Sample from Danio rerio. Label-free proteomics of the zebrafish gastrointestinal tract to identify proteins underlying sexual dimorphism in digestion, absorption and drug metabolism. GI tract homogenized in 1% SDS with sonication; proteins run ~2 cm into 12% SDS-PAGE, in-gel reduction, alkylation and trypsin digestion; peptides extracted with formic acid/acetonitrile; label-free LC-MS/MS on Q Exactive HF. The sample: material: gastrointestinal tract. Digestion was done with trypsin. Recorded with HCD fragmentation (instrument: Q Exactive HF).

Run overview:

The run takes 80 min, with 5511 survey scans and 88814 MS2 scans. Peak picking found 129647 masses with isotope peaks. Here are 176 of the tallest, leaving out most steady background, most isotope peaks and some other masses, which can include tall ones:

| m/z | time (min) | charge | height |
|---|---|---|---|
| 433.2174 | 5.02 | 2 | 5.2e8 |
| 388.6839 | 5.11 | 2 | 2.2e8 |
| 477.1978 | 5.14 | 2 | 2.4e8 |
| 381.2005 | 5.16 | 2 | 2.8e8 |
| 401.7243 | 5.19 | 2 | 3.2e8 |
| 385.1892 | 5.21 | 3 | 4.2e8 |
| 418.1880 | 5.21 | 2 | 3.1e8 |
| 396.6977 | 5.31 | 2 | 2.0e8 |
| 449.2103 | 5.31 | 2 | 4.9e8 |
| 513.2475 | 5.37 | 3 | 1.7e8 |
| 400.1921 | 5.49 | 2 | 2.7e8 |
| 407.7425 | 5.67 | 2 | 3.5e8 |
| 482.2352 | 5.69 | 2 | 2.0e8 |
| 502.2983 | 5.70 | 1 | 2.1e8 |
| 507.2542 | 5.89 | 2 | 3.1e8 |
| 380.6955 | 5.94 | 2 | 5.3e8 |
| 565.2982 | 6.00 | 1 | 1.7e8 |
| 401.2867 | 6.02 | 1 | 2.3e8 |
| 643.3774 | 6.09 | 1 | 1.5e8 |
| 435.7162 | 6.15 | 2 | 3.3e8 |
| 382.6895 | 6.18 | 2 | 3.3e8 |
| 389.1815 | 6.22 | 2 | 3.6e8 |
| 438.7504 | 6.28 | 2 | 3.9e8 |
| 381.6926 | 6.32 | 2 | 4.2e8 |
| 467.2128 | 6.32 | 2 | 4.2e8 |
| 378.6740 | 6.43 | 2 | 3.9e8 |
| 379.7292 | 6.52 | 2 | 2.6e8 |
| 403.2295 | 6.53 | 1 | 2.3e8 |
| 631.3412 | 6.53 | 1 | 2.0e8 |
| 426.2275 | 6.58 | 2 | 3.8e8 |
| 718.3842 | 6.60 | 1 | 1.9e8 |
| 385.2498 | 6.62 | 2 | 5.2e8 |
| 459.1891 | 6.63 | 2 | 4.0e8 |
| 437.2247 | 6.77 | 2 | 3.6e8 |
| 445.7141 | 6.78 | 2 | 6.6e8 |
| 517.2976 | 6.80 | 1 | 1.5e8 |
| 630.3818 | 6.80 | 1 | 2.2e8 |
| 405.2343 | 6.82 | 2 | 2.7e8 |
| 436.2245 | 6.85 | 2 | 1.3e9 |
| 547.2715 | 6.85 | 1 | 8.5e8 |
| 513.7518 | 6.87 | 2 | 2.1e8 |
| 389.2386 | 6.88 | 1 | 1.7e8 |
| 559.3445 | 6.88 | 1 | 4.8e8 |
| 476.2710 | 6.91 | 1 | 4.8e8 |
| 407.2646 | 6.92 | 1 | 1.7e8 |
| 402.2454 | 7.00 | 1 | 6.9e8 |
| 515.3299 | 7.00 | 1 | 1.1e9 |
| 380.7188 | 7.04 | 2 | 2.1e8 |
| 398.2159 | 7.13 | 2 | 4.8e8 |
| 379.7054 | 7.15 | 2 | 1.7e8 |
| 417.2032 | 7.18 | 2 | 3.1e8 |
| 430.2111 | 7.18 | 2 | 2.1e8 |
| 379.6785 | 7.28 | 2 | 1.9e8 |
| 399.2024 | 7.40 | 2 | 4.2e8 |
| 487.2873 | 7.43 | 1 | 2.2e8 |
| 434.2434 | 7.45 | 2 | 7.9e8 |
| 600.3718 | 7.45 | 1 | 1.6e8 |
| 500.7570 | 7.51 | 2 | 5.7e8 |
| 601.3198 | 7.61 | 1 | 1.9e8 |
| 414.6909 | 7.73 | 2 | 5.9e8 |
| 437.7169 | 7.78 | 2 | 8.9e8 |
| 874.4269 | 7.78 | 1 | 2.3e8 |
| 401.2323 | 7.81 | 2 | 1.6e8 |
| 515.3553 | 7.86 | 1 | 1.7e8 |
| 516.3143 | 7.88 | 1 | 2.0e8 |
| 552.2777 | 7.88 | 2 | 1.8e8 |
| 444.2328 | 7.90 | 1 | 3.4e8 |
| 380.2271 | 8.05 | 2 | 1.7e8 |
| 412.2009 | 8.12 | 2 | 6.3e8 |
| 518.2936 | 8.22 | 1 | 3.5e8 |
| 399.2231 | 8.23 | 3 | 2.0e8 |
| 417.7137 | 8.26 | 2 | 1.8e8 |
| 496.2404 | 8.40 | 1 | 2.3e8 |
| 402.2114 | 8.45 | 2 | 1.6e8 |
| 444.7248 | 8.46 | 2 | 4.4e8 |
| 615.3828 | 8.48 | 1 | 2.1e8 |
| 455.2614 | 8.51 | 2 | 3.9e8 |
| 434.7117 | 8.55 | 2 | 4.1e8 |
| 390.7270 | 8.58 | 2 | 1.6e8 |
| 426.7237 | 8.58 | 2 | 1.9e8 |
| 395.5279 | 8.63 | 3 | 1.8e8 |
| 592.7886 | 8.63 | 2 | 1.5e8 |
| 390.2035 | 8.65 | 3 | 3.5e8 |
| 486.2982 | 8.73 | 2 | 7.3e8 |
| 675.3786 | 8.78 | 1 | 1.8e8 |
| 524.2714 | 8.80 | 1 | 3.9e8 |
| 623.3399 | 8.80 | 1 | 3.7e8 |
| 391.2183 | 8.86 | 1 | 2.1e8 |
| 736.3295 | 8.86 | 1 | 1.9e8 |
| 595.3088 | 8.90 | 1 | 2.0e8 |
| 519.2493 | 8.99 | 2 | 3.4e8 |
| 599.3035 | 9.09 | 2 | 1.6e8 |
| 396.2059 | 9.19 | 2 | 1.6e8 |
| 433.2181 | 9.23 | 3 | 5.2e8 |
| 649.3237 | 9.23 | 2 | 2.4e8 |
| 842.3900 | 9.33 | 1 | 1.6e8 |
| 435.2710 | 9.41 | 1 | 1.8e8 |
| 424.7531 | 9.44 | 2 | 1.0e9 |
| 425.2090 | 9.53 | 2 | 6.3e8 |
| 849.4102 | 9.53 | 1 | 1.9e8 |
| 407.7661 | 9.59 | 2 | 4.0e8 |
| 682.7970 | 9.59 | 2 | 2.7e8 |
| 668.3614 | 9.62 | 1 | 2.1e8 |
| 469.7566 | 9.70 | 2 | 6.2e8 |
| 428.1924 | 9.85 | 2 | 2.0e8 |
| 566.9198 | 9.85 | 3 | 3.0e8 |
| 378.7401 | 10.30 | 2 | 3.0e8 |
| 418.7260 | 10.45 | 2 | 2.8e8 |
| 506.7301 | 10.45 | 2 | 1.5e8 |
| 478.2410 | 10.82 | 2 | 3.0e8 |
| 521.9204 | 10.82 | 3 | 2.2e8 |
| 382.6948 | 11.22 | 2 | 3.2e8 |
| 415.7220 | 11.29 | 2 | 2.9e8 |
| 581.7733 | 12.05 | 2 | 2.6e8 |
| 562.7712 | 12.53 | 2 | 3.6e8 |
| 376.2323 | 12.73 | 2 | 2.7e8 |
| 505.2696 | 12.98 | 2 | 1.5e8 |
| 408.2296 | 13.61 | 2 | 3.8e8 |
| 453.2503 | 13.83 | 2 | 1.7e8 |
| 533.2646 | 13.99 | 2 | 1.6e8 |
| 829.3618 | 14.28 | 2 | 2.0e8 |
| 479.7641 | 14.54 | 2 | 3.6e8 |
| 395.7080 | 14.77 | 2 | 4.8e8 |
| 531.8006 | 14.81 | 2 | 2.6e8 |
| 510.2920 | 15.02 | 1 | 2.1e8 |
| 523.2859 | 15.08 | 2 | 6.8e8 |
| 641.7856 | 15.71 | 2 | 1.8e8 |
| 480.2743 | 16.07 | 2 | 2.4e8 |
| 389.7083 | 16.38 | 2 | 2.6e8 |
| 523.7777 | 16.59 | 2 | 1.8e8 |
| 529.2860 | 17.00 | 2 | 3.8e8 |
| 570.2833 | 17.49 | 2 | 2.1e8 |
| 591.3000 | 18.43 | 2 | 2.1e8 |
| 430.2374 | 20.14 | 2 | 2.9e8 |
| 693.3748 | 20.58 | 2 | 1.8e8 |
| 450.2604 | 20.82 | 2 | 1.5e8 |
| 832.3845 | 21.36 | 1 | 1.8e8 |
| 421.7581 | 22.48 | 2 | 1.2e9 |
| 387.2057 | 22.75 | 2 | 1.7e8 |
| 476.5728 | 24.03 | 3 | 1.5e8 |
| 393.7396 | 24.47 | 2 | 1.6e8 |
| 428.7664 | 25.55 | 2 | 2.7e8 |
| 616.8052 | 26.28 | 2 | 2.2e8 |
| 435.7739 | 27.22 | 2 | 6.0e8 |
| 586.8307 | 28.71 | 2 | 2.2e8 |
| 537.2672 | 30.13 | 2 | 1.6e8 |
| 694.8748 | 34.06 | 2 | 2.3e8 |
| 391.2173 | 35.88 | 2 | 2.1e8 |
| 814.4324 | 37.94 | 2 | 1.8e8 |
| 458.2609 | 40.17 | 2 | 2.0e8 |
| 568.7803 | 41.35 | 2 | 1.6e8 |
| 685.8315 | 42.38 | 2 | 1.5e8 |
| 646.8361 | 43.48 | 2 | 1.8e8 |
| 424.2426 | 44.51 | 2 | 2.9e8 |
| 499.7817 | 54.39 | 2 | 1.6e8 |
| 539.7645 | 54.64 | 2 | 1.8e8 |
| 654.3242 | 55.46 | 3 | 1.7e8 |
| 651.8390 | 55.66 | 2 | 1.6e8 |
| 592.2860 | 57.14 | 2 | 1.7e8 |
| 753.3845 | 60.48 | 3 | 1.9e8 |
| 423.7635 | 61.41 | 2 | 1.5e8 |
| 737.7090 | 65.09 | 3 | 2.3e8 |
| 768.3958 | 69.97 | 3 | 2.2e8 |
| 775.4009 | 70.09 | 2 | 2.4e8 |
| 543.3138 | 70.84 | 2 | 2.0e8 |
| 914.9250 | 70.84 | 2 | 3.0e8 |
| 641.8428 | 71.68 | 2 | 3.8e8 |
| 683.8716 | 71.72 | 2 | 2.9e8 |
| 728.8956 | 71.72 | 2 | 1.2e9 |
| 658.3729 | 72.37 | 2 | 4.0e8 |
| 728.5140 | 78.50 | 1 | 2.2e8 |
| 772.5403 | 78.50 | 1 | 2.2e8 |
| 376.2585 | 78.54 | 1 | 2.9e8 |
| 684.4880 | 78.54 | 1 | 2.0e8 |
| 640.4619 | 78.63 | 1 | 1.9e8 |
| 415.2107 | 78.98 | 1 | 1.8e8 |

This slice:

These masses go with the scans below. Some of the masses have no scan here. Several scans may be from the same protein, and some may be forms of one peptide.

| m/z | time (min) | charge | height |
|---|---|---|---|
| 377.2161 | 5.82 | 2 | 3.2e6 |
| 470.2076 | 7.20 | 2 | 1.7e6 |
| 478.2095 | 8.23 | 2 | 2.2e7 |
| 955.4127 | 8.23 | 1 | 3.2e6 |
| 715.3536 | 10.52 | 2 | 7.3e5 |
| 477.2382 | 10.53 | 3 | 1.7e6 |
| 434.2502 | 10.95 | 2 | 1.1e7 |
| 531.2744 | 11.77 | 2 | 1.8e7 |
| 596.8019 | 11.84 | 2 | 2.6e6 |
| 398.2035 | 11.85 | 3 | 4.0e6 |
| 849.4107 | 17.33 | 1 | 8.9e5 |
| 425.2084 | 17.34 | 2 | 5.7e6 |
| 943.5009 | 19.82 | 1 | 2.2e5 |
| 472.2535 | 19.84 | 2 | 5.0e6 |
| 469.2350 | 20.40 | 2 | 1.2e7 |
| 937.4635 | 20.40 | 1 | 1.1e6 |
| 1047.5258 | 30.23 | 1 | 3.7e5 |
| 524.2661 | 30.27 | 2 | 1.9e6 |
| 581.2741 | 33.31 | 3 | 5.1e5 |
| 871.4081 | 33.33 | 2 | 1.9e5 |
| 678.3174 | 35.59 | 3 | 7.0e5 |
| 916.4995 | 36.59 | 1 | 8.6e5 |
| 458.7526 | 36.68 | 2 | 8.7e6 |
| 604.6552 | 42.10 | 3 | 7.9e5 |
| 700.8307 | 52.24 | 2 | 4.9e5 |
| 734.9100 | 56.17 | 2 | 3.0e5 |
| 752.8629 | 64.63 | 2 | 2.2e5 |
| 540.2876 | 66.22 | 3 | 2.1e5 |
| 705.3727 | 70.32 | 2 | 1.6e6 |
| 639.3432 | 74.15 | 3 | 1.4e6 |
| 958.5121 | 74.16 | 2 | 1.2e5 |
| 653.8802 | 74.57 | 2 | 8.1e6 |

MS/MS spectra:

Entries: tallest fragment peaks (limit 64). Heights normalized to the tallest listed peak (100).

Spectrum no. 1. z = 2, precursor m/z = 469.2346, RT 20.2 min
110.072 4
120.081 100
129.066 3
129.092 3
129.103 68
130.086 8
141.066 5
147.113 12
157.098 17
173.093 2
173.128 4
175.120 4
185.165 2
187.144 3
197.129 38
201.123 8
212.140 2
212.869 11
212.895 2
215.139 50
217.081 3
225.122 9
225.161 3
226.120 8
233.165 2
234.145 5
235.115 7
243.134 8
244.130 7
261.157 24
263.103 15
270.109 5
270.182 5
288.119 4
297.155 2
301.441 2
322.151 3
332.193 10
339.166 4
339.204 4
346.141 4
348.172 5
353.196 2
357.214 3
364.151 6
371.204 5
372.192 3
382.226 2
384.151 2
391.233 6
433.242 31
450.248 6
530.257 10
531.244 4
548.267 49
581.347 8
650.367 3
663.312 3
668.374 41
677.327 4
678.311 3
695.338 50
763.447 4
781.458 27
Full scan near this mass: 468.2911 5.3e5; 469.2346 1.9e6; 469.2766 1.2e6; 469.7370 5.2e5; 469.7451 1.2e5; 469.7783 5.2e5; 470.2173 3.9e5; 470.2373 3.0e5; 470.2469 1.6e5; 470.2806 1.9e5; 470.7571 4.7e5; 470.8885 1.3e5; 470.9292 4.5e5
Peak assignments:
m/z 147.113: y1
m/z 261.157: y2
m/z 332.193: y3
m/z 433.242: y4
m/z 548.267: y5
m/z 695.338: y6
m/z 348.172: y6²⁺
m/z 243.134: b2
m/z 129.103: y1-H2O
m/z 130.086: y1-NH3
m/z 244.130: y2-NH3
m/z 530.257: y5-H2O
m/z 531.244: y5-NH3
m/z 678.311: y6-NH3
m/z 339.166: y6-H2O²⁺
m/z 225.122: b2-H2O
m/z 372.192: b3-H2O
m/z 215.139: a2
m/z 173.093: TA internal
m/z 217.081: DT internal
m/z 263.103: FD internal
m/z 270.109: DTA-H2O internal
m/z 288.119: DTA internal
m/z 346.141: FDT-H2O internal
m/z 364.151: FDT internal
m/z 120.081: F immonium
Peptide: ELFDTANK
Match confidence: firm, 99%
Protein: Transmembrane protein 256 (tmem256, Q568J8)

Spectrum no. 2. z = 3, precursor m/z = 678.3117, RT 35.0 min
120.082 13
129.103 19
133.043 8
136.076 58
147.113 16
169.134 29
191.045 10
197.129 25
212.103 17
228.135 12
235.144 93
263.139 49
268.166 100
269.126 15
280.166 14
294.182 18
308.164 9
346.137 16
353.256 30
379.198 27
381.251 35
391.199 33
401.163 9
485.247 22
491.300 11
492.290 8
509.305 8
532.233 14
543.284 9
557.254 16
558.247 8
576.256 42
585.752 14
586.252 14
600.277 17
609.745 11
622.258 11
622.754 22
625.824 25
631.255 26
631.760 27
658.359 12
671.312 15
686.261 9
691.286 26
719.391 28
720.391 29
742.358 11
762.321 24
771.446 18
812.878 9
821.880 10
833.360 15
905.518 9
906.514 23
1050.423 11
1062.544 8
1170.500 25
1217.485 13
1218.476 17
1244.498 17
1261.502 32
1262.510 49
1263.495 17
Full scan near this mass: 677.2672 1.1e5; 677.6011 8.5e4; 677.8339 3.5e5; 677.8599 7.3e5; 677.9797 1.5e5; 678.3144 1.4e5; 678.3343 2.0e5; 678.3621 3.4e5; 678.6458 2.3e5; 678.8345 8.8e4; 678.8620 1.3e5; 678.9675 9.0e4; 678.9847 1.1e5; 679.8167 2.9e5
Peak assignments: no ion series assigned
Peptide: no peptide assigned

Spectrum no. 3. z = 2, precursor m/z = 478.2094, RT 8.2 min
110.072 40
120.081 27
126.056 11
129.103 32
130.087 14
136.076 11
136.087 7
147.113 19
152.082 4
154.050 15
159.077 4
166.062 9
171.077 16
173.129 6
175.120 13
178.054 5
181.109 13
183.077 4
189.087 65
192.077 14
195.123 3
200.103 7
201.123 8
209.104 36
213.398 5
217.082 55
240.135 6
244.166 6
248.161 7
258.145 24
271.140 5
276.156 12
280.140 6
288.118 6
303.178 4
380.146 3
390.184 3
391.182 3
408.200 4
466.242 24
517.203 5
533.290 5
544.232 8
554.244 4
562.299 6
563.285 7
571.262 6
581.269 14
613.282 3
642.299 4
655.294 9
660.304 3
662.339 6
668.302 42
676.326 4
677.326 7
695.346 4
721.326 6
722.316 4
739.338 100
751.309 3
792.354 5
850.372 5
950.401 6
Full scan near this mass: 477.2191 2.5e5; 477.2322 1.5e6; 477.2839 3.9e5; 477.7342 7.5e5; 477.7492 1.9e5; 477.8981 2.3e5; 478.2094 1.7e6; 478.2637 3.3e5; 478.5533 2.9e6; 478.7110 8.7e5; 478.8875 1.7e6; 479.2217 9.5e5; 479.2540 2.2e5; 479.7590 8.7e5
Peak assignments:
m/z 175.120: y1
m/z 303.178: y2
m/z 466.242: y3
m/z 581.269: y4
m/z 668.302: y5
m/z 739.338: y6
m/z 217.082: b2
m/z 288.118: b3
m/z 721.326: y6-H2O
m/z 722.316: y6-NH3
m/z 850.372: y7-H2O
m/z 189.087: a2
m/z 159.077: AS internal
m/z 136.076: Y immonium
Peptide: SEASDYQR
Match confidence: firm, 99%
Protein: Transmembrane protein 256 (tmem256, Q568J8)
Likely interfering peptide: AHAQAYHTYDEK (3+), giving y1 147.113, b2 209.104, y2 276.156, b3 280.140, y3 391.182, b4 408.200, y4 554.244, b6 642.299, y5 655.294, y6 792.354

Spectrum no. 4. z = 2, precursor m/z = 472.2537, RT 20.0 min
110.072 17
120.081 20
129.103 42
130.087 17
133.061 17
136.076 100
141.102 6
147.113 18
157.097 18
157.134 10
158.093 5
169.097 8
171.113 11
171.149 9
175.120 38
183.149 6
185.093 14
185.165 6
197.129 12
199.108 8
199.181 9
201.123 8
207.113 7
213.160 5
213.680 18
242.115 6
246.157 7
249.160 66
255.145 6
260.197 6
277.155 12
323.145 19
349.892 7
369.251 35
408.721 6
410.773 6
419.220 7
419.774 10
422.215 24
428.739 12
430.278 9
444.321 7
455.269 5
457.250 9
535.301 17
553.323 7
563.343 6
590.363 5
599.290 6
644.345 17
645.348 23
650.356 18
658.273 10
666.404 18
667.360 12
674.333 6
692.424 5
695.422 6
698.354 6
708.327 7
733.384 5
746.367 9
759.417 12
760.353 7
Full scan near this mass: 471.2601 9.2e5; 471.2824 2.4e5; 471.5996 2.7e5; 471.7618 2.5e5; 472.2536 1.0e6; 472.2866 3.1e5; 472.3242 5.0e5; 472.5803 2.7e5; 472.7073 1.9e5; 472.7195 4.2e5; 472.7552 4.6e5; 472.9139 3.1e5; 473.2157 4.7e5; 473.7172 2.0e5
Peak assignments:
m/z 175.120: y1
m/z 246.157: y2
m/z 759.417: y7
m/z 428.739: y8²⁺
m/z 185.093: b2
m/z 242.115: b3
m/z 698.354: b7
m/z 158.093: y1-NH3
m/z 695.422: y7-CH4SO
m/z 157.097: a2
Peptide: SPGLM[+15.9949]VPAR
Match confidence: good, 90%
Protein: 3-oxo-5-alpha-steroid 4-dehydrogenase (srd5a2a, Q566Z4)

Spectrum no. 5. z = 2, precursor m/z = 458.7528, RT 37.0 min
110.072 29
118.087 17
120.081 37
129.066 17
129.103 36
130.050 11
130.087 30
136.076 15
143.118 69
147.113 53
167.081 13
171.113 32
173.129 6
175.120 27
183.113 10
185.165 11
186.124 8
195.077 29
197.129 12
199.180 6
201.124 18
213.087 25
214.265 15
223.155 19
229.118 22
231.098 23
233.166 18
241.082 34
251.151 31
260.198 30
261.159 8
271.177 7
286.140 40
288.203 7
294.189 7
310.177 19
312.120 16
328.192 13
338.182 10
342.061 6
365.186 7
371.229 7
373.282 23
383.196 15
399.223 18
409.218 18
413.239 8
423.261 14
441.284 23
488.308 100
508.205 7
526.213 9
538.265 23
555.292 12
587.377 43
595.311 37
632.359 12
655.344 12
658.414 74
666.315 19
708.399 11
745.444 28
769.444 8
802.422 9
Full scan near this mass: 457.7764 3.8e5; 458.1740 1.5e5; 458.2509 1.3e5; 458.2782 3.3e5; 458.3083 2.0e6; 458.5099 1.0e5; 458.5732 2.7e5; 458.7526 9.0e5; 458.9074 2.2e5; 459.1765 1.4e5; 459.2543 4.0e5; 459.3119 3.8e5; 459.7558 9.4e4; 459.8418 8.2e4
Peak assignments:
m/z 147.113: y1
m/z 260.198: y2
m/z 373.282: y3
m/z 488.308: y4
m/z 587.377: y5
m/z 294.189: y5²⁺
m/z 658.414: y6
m/z 129.103: y1-H2O
m/z 130.087: y1-NH3
m/z 769.444: y7-H2O
m/z 241.082: b2-H2O
m/z 312.120: b3-H2O
m/z 526.213: b5-H2O
m/z 231.098: a2
m/z 286.140: AVD internal
m/z 399.223: AVDL internal
Peptide: EEAVDLLK
Match confidence: firm, 99%
Protein: Proteasome subunit beta (psmb2, Q6DHI9)

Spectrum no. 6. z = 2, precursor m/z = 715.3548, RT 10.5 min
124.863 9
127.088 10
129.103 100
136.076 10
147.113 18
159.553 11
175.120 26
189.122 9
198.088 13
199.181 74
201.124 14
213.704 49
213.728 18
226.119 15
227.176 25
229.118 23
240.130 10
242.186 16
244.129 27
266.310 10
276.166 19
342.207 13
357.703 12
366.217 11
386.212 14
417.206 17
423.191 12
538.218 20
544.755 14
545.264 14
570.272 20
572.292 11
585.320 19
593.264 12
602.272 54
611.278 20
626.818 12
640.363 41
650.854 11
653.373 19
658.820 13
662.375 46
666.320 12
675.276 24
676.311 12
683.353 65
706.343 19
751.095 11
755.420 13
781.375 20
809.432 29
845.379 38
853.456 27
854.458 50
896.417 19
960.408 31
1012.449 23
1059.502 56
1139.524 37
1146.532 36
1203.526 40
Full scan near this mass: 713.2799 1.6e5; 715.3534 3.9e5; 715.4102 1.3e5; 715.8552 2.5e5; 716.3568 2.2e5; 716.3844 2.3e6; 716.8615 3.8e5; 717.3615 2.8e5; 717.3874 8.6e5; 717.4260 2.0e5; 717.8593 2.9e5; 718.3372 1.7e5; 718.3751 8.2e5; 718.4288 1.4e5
Peak assignments:
m/z 147.113: y1
m/z 423.191: y3
m/z 538.218: y4
m/z 675.276: y5
m/z 845.379: y7
m/z 960.408: y8
m/z 544.755: y9²⁺
m/z 1203.526: y10
m/z 602.272: y10²⁺
m/z 658.820: y11²⁺
m/z 227.176: b2
m/z 342.207: b3
m/z 585.320: b5
m/z 755.420: b7
m/z 129.103: y1-H2O
m/z 611.278: y5-CH4SO
m/z 570.272: y10-CH4SO²⁺
m/z 593.264: y10-H2O²⁺
m/z 199.181: a2
m/z 683.353: parent-CH4SO²⁺
m/z 706.343: parent-H2O²⁺
Peptide: LIDKDGIHDM[+15.9949]EK
Match confidence: firm, 99%
Protein: Proteasome subunit beta (psmb2, Q6DHI9)

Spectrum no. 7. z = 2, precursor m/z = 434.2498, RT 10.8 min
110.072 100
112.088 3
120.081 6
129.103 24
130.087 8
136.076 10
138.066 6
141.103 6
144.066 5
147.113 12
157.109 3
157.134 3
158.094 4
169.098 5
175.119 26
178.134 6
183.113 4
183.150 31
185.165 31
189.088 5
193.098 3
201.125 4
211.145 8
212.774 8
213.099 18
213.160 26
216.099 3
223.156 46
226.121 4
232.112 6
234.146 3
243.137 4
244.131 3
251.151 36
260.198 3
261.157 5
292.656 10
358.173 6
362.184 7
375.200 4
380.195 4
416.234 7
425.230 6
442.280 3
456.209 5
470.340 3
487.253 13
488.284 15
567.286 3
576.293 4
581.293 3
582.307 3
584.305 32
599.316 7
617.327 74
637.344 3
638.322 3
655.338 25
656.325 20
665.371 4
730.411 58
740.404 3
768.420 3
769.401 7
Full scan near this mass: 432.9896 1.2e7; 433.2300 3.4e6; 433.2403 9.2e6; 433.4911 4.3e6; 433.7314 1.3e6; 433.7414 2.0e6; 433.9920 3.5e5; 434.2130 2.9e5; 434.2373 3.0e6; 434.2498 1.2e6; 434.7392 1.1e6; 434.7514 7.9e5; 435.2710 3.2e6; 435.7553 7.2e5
Peak assignments:
m/z 147.113: y1
m/z 261.157: y2
m/z 487.253: y4
m/z 244.131: y4²⁺
m/z 584.305: y5
m/z 292.656: y5²⁺
m/z 655.338: y6
m/z 768.420: y7
m/z 213.160: b2
m/z 129.103: y1-H2O
m/z 130.087: y1-NH3
m/z 638.322: y6-NH3
m/z 185.165: a2
Peptide: VLAPPENK
Match confidence: firm, 99%
Protein: Ig mu chain C region membrane-bound form isoform X7 (ighd, A0AC58J2R7)

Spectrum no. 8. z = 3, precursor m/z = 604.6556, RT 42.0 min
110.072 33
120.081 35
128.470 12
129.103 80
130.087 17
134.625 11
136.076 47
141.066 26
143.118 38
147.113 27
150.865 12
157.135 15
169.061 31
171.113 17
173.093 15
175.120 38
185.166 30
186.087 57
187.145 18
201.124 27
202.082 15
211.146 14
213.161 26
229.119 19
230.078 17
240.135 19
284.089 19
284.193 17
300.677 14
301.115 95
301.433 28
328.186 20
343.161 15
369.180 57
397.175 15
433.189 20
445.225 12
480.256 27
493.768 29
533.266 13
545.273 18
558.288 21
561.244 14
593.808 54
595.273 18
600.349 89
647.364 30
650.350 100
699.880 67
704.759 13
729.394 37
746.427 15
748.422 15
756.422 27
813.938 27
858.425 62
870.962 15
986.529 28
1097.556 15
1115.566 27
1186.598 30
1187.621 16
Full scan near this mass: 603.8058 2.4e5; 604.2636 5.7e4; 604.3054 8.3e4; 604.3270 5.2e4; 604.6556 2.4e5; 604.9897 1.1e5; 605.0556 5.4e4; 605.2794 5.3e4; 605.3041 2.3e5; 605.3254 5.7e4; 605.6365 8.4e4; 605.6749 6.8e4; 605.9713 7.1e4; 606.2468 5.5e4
Peak assignments:
m/z 175.120: y1
m/z 600.349: y5
m/z 300.677: y5²⁺
m/z 729.394: y6
m/z 858.425: y7
m/z 986.529: y8
m/z 493.768: y8²⁺
m/z 1115.566: y9
m/z 558.288: y9²⁺
m/z 1186.598: y10
m/z 593.808: y10²⁺
m/z 650.350: y11²⁺
m/z 699.880: y12²⁺
m/z 756.422: y13²⁺
m/z 813.938: y14²⁺
m/z 870.962: y15²⁺
m/z 186.087: b2
m/z 301.115: b3
m/z 1097.556: y9-H2O
m/z 169.061: b2-NH3
m/z 284.089: b3-NH3
m/z 397.175: b4-NH3
m/z 185.166: LV-CO internal
m/z 201.124: DL-CO internal
m/z 202.082: ND-CO internal
m/z 211.146: PL internal
m/z 213.161: LV internal
m/z 229.119: DL internal
m/z 230.078: ND internal
m/z 328.186: DLV internal
m/z 343.161: NDL internal
Peptide: ANDLVIAEKEEPLTNR
Match confidence: firm, 99%
Protein: Ig mu chain C region membrane-bound form isoform X7 (ighd, A0AC58J2R7)

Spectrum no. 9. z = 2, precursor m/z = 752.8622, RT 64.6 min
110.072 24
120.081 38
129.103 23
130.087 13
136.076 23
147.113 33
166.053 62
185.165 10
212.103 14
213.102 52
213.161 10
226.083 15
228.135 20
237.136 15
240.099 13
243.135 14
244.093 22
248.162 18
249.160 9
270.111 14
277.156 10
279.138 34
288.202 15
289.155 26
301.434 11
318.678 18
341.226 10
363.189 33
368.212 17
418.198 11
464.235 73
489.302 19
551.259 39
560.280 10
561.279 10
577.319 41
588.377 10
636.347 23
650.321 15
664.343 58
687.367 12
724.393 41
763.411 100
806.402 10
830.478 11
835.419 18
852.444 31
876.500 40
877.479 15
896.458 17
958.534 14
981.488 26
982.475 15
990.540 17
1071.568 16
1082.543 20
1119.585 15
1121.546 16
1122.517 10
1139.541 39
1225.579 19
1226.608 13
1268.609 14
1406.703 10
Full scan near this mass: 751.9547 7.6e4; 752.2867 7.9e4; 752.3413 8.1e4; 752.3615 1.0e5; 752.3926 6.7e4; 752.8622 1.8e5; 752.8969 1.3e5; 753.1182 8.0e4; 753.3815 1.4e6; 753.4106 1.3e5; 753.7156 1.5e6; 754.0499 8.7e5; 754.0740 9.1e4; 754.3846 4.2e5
Peak assignments: no ion series assigned
Peptide: none found
Part of the spectrum fits: LGEHNIVINEGTEQFITSEK (3+), giving y1 147.113, y3 363.189, y4 464.235, b5 551.259, y5 577.319, b6 664.343, b7 763.411, y7 852.444, b8 876.500, y8 981.488, b9 990.540, y9 1082.543, b10 1119.585

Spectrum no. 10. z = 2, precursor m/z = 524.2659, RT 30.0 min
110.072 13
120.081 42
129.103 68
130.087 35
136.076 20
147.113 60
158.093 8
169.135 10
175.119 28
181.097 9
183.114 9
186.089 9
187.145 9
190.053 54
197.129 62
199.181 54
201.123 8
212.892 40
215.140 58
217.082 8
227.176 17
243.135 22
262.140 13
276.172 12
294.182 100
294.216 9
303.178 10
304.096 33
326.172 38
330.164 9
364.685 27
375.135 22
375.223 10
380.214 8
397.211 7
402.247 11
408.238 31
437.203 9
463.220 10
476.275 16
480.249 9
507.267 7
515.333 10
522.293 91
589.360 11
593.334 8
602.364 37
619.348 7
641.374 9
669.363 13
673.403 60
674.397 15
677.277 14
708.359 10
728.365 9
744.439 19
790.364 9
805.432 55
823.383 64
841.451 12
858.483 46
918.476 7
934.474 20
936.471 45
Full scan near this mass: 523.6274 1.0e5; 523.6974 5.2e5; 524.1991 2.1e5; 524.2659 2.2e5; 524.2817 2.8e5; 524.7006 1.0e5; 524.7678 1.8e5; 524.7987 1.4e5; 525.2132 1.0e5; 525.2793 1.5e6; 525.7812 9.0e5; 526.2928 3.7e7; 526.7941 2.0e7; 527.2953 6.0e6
Peak assignments:
m/z 175.119: y1
m/z 303.178: y2
m/z 402.247: y3
m/z 515.333: y4
m/z 602.364: y5
m/z 673.403: y6
m/z 744.439: y7
m/z 858.483: y8
m/z 190.053: b1
m/z 304.096: b2
m/z 375.135: b3
m/z 158.093: y1-NH3
m/z 841.451: y8-NH3
Peptide: [+42.0106]-M[+15.9949]NAASLVQR
Match confidence: firm, 99%
Protein: Transmembrane protein 256 (tmem256, Q568J8)

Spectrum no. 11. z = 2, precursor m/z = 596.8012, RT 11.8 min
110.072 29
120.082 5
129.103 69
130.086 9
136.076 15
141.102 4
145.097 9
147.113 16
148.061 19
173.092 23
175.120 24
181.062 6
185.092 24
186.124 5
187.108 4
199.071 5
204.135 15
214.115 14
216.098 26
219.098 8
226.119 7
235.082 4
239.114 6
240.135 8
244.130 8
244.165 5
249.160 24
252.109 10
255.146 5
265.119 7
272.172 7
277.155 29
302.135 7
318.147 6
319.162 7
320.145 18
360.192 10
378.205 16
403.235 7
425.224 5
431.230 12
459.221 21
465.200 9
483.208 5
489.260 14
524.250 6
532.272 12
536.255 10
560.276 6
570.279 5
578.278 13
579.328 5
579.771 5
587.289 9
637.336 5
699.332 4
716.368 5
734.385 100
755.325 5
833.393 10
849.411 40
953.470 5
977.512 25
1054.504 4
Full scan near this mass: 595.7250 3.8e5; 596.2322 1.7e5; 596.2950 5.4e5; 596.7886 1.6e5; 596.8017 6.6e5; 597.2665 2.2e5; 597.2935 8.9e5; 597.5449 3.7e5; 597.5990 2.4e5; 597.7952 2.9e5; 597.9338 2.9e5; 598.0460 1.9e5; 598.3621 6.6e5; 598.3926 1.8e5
Peak assignments:
m/z 175.120: y1
m/z 637.336: y5
m/z 734.385: y6
m/z 849.411: y7
m/z 977.512: y8
m/z 489.260: y8²⁺
m/z 216.098: b2
m/z 459.221: b4
m/z 716.368: y6-H2O
m/z 199.071: b2-NH3
m/z 431.230: a4
m/z 560.276: PTFVD internal
m/z 120.082: F immonium
Peptide: SQKDPTFVDR
Match confidence: firm, 99%
Protein: Protein S100 (s100a10a, Q5XJJ5)

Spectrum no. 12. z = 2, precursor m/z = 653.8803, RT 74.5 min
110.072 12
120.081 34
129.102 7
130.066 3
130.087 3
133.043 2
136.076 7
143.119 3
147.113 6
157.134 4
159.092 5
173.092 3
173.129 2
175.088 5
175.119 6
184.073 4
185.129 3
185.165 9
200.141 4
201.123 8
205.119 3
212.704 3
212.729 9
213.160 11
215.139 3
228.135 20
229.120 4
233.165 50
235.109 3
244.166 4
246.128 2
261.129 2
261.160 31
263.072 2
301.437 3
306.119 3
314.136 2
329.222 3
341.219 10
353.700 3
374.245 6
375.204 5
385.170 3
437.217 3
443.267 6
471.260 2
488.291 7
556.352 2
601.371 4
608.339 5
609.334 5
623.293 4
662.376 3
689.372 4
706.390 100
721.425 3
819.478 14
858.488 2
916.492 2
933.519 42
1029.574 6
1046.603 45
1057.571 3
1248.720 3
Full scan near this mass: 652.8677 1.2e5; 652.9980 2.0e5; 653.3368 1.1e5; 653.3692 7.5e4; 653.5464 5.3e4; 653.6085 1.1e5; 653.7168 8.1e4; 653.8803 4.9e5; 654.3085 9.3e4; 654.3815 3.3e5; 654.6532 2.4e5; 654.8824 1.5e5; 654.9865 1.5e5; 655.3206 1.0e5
Peak assignments:
m/z 175.119: y1
m/z 609.334: y5
m/z 706.390: y6
m/z 353.700: y6²⁺
m/z 819.478: y7
m/z 933.519: y8
m/z 1046.603: y9
m/z 261.160: b2
m/z 374.245: b3
m/z 488.291: b4
m/z 601.371: b5
m/z 916.492: y8-NH3
m/z 1029.574: y9-NH3
m/z 471.260: b4-NH3
m/z 233.165: a2
m/z 173.129: TV-CO internal
m/z 200.141: LN-CO internal
m/z 201.123: TV internal
m/z 228.135: LN internal
m/z 235.109: SF internal
m/z 341.219: ILN internal
m/z 120.081: F immonium
Peptide: FILNLPSFTVR
Match confidence: firm, 99%
Protein: Proteasome subunit beta (psmb2, Q6DHI9)
Likely interfering peptide: HDALWIDM[+15.9949]NEISNFIK (3+), giving y1 147.113, b4 437.217, y5 608.339, b5 623.293, y6 721.425

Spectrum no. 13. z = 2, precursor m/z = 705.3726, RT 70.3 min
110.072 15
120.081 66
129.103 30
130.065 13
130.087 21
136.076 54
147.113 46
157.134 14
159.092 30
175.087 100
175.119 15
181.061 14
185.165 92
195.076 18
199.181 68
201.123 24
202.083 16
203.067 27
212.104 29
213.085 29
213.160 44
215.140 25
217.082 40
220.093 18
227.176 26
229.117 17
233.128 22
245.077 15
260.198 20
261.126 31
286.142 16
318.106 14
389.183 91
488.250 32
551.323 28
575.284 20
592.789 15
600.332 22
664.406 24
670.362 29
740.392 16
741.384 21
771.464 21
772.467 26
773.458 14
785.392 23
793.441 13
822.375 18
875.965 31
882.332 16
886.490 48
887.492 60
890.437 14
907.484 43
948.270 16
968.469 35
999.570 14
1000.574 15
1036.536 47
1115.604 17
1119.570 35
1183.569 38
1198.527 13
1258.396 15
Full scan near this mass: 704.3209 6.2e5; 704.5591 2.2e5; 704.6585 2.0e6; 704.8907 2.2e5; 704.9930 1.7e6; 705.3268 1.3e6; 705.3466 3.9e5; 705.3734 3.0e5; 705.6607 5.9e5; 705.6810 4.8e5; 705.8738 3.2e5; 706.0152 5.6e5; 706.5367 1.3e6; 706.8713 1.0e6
Peak assignments:
m/z 147.113: y1
m/z 260.198: y2
m/z 551.323: y5
m/z 664.406: y6
m/z 793.441: y7
m/z 907.484: y8
m/z 1036.536: y9
m/z 1183.569: y10
m/z 227.176: b2
m/z 129.103: y1-H2O
m/z 130.087: y1-NH3
m/z 1119.570: y10-CH4SO
m/z 199.181: a2
m/z 120.081: F immonium
Peptide: ILM[+15.9949]ENELSGFLK
Match confidence: firm, 99%
Protein: Protein S100 (s100a10a, Q5XJJ5)

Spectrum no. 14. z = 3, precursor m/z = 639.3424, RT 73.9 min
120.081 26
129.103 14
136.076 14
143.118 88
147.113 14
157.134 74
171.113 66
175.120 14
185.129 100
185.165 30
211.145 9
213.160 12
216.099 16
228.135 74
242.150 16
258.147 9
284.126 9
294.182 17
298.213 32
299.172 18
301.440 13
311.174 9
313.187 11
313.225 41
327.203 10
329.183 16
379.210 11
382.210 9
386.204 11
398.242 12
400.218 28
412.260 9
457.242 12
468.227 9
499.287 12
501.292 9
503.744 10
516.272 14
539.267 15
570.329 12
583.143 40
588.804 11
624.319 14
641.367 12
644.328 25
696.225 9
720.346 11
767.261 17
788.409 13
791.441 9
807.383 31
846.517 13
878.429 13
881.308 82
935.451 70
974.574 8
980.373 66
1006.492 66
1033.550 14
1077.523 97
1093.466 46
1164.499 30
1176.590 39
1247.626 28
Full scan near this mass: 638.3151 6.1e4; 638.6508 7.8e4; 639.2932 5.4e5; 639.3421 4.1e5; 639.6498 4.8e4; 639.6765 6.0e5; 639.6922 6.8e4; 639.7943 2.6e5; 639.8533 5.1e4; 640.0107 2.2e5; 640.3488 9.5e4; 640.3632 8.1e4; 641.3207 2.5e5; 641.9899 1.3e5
Peak assignments:
m/z 175.120: y1
m/z 379.210: y3
m/z 516.272: y4
m/z 644.328: y6
m/z 807.383: y7
m/z 878.429: y8
m/z 935.451: y9
m/z 468.227: y9²⁺
m/z 1006.492: y10
m/z 503.744: y10²⁺
m/z 1077.523: y11
m/z 539.267: y11²⁺
m/z 1176.590: y12
m/z 588.804: y12²⁺
m/z 1247.626: y13
m/z 624.319: y13²⁺
m/z 788.409: y17²⁺
m/z 171.113: b2
m/z 228.135: b3
m/z 143.118: a2
m/z 157.134: AL-CO internal
m/z 185.129: AL internal
m/z 216.099: SGA internal
m/z 242.150: AGI internal
m/z 258.147: GIS internal
m/z 299.172: VAAG internal
m/z 313.187: GALA internal
m/z 329.183: AGIS internal
m/z 120.081: F immonium
m/z 136.076: Y immonium
Peptide: VAGISGALAVAAGAYGAHGFR
Match confidence: firm, 99%
Protein: Transmembrane protein 256 (tmem256, Q568J8)

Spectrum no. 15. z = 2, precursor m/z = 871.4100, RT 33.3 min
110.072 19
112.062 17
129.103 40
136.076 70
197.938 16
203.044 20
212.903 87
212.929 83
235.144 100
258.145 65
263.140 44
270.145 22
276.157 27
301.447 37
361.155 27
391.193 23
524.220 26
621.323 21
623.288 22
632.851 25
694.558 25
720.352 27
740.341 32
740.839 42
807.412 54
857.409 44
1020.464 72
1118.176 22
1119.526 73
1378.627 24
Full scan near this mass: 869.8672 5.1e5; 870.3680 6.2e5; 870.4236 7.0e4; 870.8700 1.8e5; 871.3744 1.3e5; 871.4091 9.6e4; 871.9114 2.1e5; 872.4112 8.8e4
Peak assignments:
m/z 276.157: y2
m/z 720.352: y6
m/z 857.409: y7
m/z 1020.464: y8
m/z 1119.526: y9
m/z 1378.627: y11
m/z 740.341: y12²⁺
m/z 263.140: b2
m/z 524.220: b4
m/z 623.288: b5
m/z 129.103: y1-H2O
m/z 258.145: y2-H2O
m/z 235.144: a2
m/z 361.155: TC[+57.0215]V internal
m/z 110.072: H immonium
m/z 136.076: Y immonium
m/z 740.839: y12²⁺ isotope
Peptide: VYTC[+57.0215]VVYHESIDEK
Match confidence: firm, 99%
Protein: Ig mu chain C region membrane-bound form isoform X7 (ighd, A0AC58J2R7)

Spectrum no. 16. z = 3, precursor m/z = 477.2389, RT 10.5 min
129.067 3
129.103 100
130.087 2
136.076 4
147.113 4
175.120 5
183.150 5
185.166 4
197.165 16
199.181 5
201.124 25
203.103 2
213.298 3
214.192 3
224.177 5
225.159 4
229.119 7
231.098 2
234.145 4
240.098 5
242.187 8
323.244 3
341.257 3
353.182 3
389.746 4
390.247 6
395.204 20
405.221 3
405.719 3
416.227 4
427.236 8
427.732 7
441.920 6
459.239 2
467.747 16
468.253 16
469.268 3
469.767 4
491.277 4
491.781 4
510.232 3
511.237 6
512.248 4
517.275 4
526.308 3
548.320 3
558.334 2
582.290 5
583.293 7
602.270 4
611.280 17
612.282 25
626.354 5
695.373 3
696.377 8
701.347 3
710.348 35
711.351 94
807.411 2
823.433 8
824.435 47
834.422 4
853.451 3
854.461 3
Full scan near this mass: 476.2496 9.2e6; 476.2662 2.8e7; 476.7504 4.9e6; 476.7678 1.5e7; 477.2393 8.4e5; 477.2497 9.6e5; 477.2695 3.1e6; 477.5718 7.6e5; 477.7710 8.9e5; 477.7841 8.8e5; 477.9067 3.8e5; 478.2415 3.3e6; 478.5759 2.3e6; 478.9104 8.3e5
Peak assignments:
m/z 147.113: y1
m/z 602.270: y10²⁺
m/z 129.103: y1-H2O
m/z 130.087: y1-NH3
m/z 611.280: y5-CH4SO
m/z 199.181: a2
Peptide: LIDKDGIHDM[+15.9949]EK
Match confidence: tentative, 60%
Protein: Proteasome subunit beta (psmb2, Q6DHI9), if the peptide is right

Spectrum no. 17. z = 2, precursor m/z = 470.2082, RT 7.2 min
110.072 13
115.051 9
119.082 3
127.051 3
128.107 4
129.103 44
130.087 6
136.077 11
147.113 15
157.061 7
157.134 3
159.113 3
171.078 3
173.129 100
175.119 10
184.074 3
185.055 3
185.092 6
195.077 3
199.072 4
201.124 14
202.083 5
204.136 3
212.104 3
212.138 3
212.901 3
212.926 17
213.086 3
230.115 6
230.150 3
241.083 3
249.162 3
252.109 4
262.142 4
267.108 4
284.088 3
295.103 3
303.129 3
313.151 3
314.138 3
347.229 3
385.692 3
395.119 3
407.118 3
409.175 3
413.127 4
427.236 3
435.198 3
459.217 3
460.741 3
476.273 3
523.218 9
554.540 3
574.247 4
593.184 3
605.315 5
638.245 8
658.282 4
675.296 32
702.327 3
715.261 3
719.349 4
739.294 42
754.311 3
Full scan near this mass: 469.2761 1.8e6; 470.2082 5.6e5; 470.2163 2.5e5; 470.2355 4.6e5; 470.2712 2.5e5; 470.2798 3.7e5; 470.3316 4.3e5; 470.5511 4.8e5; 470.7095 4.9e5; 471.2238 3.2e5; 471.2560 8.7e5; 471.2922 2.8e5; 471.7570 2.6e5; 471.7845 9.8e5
Peak assignments:
m/z 147.113: y1
m/z 262.142: y2
m/z 409.175: y3
m/z 523.218: y4
m/z 638.245: y5
m/z 739.294: y6
m/z 201.124: b2
m/z 129.103: y1-H2O
m/z 130.087: y1-NH3
m/z 574.247: y5-CH4SO
m/z 675.296: y6-CH4SO
m/z 173.129: a2
Peptide: SITDNM[+15.9949]DK
Match confidence: firm, 99%
Protein: Ig mu chain C region membrane-bound form isoform X7 (ighd, A0AC58J2R7)

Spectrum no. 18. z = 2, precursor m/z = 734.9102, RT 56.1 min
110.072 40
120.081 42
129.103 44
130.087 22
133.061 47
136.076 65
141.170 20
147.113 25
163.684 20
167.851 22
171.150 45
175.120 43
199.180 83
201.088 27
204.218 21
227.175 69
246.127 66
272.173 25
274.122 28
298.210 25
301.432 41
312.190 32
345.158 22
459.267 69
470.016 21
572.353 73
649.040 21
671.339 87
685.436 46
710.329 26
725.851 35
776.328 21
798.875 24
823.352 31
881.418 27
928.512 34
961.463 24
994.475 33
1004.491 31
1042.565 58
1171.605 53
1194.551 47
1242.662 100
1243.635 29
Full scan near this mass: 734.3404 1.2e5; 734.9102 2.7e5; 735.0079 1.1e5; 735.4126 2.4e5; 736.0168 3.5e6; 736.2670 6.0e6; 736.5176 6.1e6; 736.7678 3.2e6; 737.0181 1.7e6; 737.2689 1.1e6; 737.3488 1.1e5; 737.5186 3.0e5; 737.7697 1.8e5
Peak assignments:
m/z 175.120: y1
m/z 459.267: y4
m/z 572.353: y5
m/z 685.436: y6
m/z 928.512: y8
m/z 1042.565: y9
m/z 1171.605: y10
m/z 227.175: b2
m/z 298.210: b3
m/z 199.180: a2
Peptide: LLAENNEIIGNIR
Match confidence: firm, 99%
Protein: Alpha-mannosidase (man2a1, A0A0R4IVS5)

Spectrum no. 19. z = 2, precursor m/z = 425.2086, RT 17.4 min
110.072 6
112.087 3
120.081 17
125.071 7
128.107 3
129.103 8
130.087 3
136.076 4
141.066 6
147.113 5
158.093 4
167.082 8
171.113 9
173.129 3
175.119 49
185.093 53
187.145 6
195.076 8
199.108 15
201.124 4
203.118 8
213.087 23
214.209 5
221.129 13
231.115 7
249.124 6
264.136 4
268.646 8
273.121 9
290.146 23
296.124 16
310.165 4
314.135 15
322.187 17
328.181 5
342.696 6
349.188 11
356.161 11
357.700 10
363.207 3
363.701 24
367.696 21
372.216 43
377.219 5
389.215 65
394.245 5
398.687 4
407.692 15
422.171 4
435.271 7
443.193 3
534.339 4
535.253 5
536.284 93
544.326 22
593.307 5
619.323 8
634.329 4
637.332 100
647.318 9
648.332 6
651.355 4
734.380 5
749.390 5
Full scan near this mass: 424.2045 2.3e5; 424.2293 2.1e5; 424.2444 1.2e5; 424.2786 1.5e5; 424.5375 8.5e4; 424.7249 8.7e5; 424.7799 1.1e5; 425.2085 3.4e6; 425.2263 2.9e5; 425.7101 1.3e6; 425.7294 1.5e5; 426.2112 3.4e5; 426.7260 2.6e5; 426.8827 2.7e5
Against scan 11, this peptide measures about 343.19 Da lighter. Recurring here: that scan's y1, y5 and y6.
Peak assignments:
m/z 175.119: y1
m/z 290.146: y2
m/z 389.215: y3
m/z 536.284: y4
m/z 268.646: y4²⁺
m/z 637.332: y5
m/z 734.380: y6
m/z 367.696: y6²⁺
m/z 213.087: b2
m/z 314.135: b3
m/z 158.093: y1-NH3
m/z 273.121: y2-NH3
m/z 619.323: y5-H2O
m/z 310.165: y5-H2O²⁺
m/z 195.076: b2-H2O
m/z 296.124: b3-H2O
m/z 443.193: b4-H2O
m/z 185.093: a2
m/z 171.113: PT-CO internal
m/z 199.108: PT internal
m/z 221.129: TF-CO internal
m/z 231.115: TF-H2O internal
m/z 249.124: TF internal
m/z 112.087: R-NH3 immonium
m/z 120.081: F immonium
Peptide: DPTFVDR
Match confidence: firm, 99%
Protein: Protein S100 (s100a10a, Q5XJJ5)

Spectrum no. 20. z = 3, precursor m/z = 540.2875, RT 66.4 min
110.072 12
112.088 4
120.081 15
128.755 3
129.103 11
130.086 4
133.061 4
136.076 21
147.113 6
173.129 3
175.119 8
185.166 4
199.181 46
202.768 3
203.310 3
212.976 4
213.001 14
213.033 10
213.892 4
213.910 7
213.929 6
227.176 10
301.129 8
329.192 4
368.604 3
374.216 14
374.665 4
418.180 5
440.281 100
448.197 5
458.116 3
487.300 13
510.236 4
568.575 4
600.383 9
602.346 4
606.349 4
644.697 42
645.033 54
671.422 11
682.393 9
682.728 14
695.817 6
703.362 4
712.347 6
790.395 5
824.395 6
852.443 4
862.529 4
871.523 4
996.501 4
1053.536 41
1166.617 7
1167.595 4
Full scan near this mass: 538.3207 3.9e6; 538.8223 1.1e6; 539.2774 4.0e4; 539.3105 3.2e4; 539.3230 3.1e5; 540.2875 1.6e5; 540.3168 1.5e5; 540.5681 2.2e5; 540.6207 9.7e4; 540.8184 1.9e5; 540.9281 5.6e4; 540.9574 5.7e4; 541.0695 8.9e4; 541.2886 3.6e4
Peak assignments:
m/z 175.119: y1
m/z 374.216: y4
m/z 487.300: y5
m/z 600.383: y6
m/z 671.422: y7
m/z 871.523: y9
m/z 301.129: b2
m/z 448.197: b3
m/z 374.665: b5²⁺
m/z 418.180: b6²⁺
m/z 510.236: b8²⁺
m/z 110.072: H immonium
m/z 112.088: R-NH3 immonium
m/z 120.081: F immonium
m/z 136.076: Y immonium
Peptide: YHFYHSLALLGAAR
Match confidence: firm, 99%
Protein: Transmembrane protein 256 (tmem256, Q568J8)

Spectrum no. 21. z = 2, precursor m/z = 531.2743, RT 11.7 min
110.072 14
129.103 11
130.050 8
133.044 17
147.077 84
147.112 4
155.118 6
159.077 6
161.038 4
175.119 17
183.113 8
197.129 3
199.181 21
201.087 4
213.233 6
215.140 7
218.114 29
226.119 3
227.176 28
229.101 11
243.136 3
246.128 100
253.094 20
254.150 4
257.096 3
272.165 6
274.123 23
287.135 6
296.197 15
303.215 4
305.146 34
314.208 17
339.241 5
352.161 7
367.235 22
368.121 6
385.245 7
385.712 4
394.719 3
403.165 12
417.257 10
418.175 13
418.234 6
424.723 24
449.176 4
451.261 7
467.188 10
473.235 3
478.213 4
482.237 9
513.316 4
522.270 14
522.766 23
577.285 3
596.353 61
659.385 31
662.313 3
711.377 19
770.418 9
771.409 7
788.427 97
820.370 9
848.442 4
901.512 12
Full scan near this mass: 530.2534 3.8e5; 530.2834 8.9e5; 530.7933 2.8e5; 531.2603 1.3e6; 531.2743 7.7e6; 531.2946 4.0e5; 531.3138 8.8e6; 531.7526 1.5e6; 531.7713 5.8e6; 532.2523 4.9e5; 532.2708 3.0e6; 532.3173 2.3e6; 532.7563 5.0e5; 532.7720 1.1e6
Peak assignments:
m/z 175.119: y1
m/z 303.215: y2
m/z 417.257: y3
m/z 659.385: y5
m/z 788.427: y6
m/z 394.719: y6²⁺
m/z 901.512: y7
m/z 451.261: y7²⁺
m/z 274.123: b2
m/z 403.165: b3
m/z 513.316: y4-NH3
m/z 770.418: y6-H2O
m/z 385.712: y6-H2O²⁺
m/z 133.044: a1
m/z 246.128: a2
m/z 522.270: parent-H2O²⁺
m/z 522.766: parent-NH3²⁺
m/z 215.140: LE-CO internal
m/z 243.136: LE internal
Peptide: C[+57.0215]LEELNKR
Match confidence: firm, 99%
Protein: Proteasome subunit beta (psmb2, Q6DHI9)

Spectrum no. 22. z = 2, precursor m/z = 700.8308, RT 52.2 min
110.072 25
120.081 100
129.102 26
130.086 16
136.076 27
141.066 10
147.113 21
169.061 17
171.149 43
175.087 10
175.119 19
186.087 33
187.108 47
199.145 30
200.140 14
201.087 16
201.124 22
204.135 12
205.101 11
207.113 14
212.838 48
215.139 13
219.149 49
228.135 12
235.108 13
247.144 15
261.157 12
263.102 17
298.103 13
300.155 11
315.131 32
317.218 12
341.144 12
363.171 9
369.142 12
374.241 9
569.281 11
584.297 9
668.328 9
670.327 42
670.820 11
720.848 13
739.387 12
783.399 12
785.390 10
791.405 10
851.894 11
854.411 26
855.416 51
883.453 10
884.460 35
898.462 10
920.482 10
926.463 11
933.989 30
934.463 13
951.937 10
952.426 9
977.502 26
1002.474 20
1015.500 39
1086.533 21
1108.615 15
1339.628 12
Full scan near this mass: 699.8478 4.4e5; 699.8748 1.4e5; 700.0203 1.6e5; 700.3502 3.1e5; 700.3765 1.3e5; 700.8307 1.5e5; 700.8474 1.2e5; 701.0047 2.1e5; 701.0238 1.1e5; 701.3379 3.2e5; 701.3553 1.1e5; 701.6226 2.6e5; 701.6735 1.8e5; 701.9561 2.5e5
Peak assignments:
m/z 147.113: y1
m/z 569.281: y4
m/z 670.327: y5
m/z 783.399: y6
m/z 884.460: y7
m/z 1015.500: y8
m/z 1086.533: y9
m/z 186.087: b2
m/z 315.131: b3
m/z 129.102: y1-H2O
m/z 130.086: y1-NH3
m/z 169.061: b2-NH3
m/z 298.103: b3-NH3
m/z 369.142: b4-NH3
m/z 136.076: Y immonium
Peptide: ANEAMTLTC[+57.0215]YVK
Match confidence: firm, 99%
Protein: Ig mu chain C region membrane-bound form isoform X7 (ighd, A0AC58J2R7)

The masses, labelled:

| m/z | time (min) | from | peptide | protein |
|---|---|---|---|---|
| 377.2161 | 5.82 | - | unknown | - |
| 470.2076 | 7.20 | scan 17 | SITDNM[+15.9949]DK | ighd |
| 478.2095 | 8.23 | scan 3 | SEASDYQR | tmem256 |
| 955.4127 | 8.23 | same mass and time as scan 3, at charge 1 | SEASDYQR | tmem256 |
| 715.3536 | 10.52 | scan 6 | LIDKDGIHDM[+15.9949]EK | psmb2 |
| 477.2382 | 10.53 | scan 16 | LIDKDGIHDM[+15.9949]EK (uncertain) | psmb2, if the peptide is right |
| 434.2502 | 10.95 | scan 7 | VLAPPENK | ighd |
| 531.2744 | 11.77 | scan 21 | C[+57.0215]LEELNKR | psmb2 |
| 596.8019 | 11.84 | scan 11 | SQKDPTFVDR | s100a10a |
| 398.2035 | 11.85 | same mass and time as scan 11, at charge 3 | SQKDPTFVDR | s100a10a |
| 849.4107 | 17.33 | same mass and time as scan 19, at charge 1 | DPTFVDR | s100a10a |
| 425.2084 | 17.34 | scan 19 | DPTFVDR | s100a10a |
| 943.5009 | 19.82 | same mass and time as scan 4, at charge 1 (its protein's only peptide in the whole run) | SPGLM[+15.9949]VPAR | srd5a2a (rests on one peptide) |
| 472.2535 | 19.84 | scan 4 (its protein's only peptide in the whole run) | SPGLM[+15.9949]VPAR | srd5a2a (rests on one peptide) |
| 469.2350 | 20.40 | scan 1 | ELFDTANK | tmem256 |
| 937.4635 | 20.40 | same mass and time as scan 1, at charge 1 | ELFDTANK | tmem256 |
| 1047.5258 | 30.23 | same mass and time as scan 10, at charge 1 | [+42.0106]-M[+15.9949]NAASLVQR | tmem256 |
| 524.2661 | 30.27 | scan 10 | [+42.0106]-M[+15.9949]NAASLVQR | tmem256 |
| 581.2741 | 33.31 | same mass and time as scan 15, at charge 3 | VYTC[+57.0215]VVYHESIDEK | ighd |
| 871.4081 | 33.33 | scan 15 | VYTC[+57.0215]VVYHESIDEK | ighd |
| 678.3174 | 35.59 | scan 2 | unknown | - |
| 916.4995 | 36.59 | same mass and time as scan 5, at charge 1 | EEAVDLLK | psmb2 |
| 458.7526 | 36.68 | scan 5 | EEAVDLLK | psmb2 |
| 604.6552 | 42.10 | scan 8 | ANDLVIAEKEEPLTNR | ighd |
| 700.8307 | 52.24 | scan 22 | ANEAMTLTC[+57.0215]YVK | ighd |
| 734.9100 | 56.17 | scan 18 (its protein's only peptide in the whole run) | LLAENNEIIGNIR | man2a1 (rests on one peptide) |
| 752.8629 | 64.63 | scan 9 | unknown | - |
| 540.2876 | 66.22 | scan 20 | YHFYHSLALLGAAR | tmem256 |
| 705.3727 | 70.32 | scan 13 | ILM[+15.9949]ENELSGFLK | s100a10a |
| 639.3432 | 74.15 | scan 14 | VAGISGALAVAAGAYGAHGFR | tmem256 |
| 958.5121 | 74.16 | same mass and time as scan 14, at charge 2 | VAGISGALAVAAGAYGAHGFR | tmem256 |
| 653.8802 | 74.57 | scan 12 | FILNLPSFTVR | psmb2 |

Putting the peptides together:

- Scans 1, 3, 10, 14 and 20: 5 peptides of Transmembrane protein 256 (tmem256, Q568J8). These scans cover residues 1-30 and 32-61 of its 114 residues.
- Scans 5, 6, 12 and 21: 4 peptides of Proteasome subunit beta (psmb2, Q6DHI9). These scans cover residues 154-161 and 163-193 of its 199 residues. Scan 16 may belong here too.
- Scans 7, 8, 15, 17 and 22: 5 peptides of Ig mu chain C region membrane-bound form isoform X7 (ighd, A0AC58J2R7). These scans cover residues 397-412, 460-479, 532-545 and 552-559 of its 575 residues.
- Scans 11, 13 and 19: 3 peptides of Protein S100 (s100a10a, Q5XJJ5). These scans cover residues 36-57 of its 102 residues.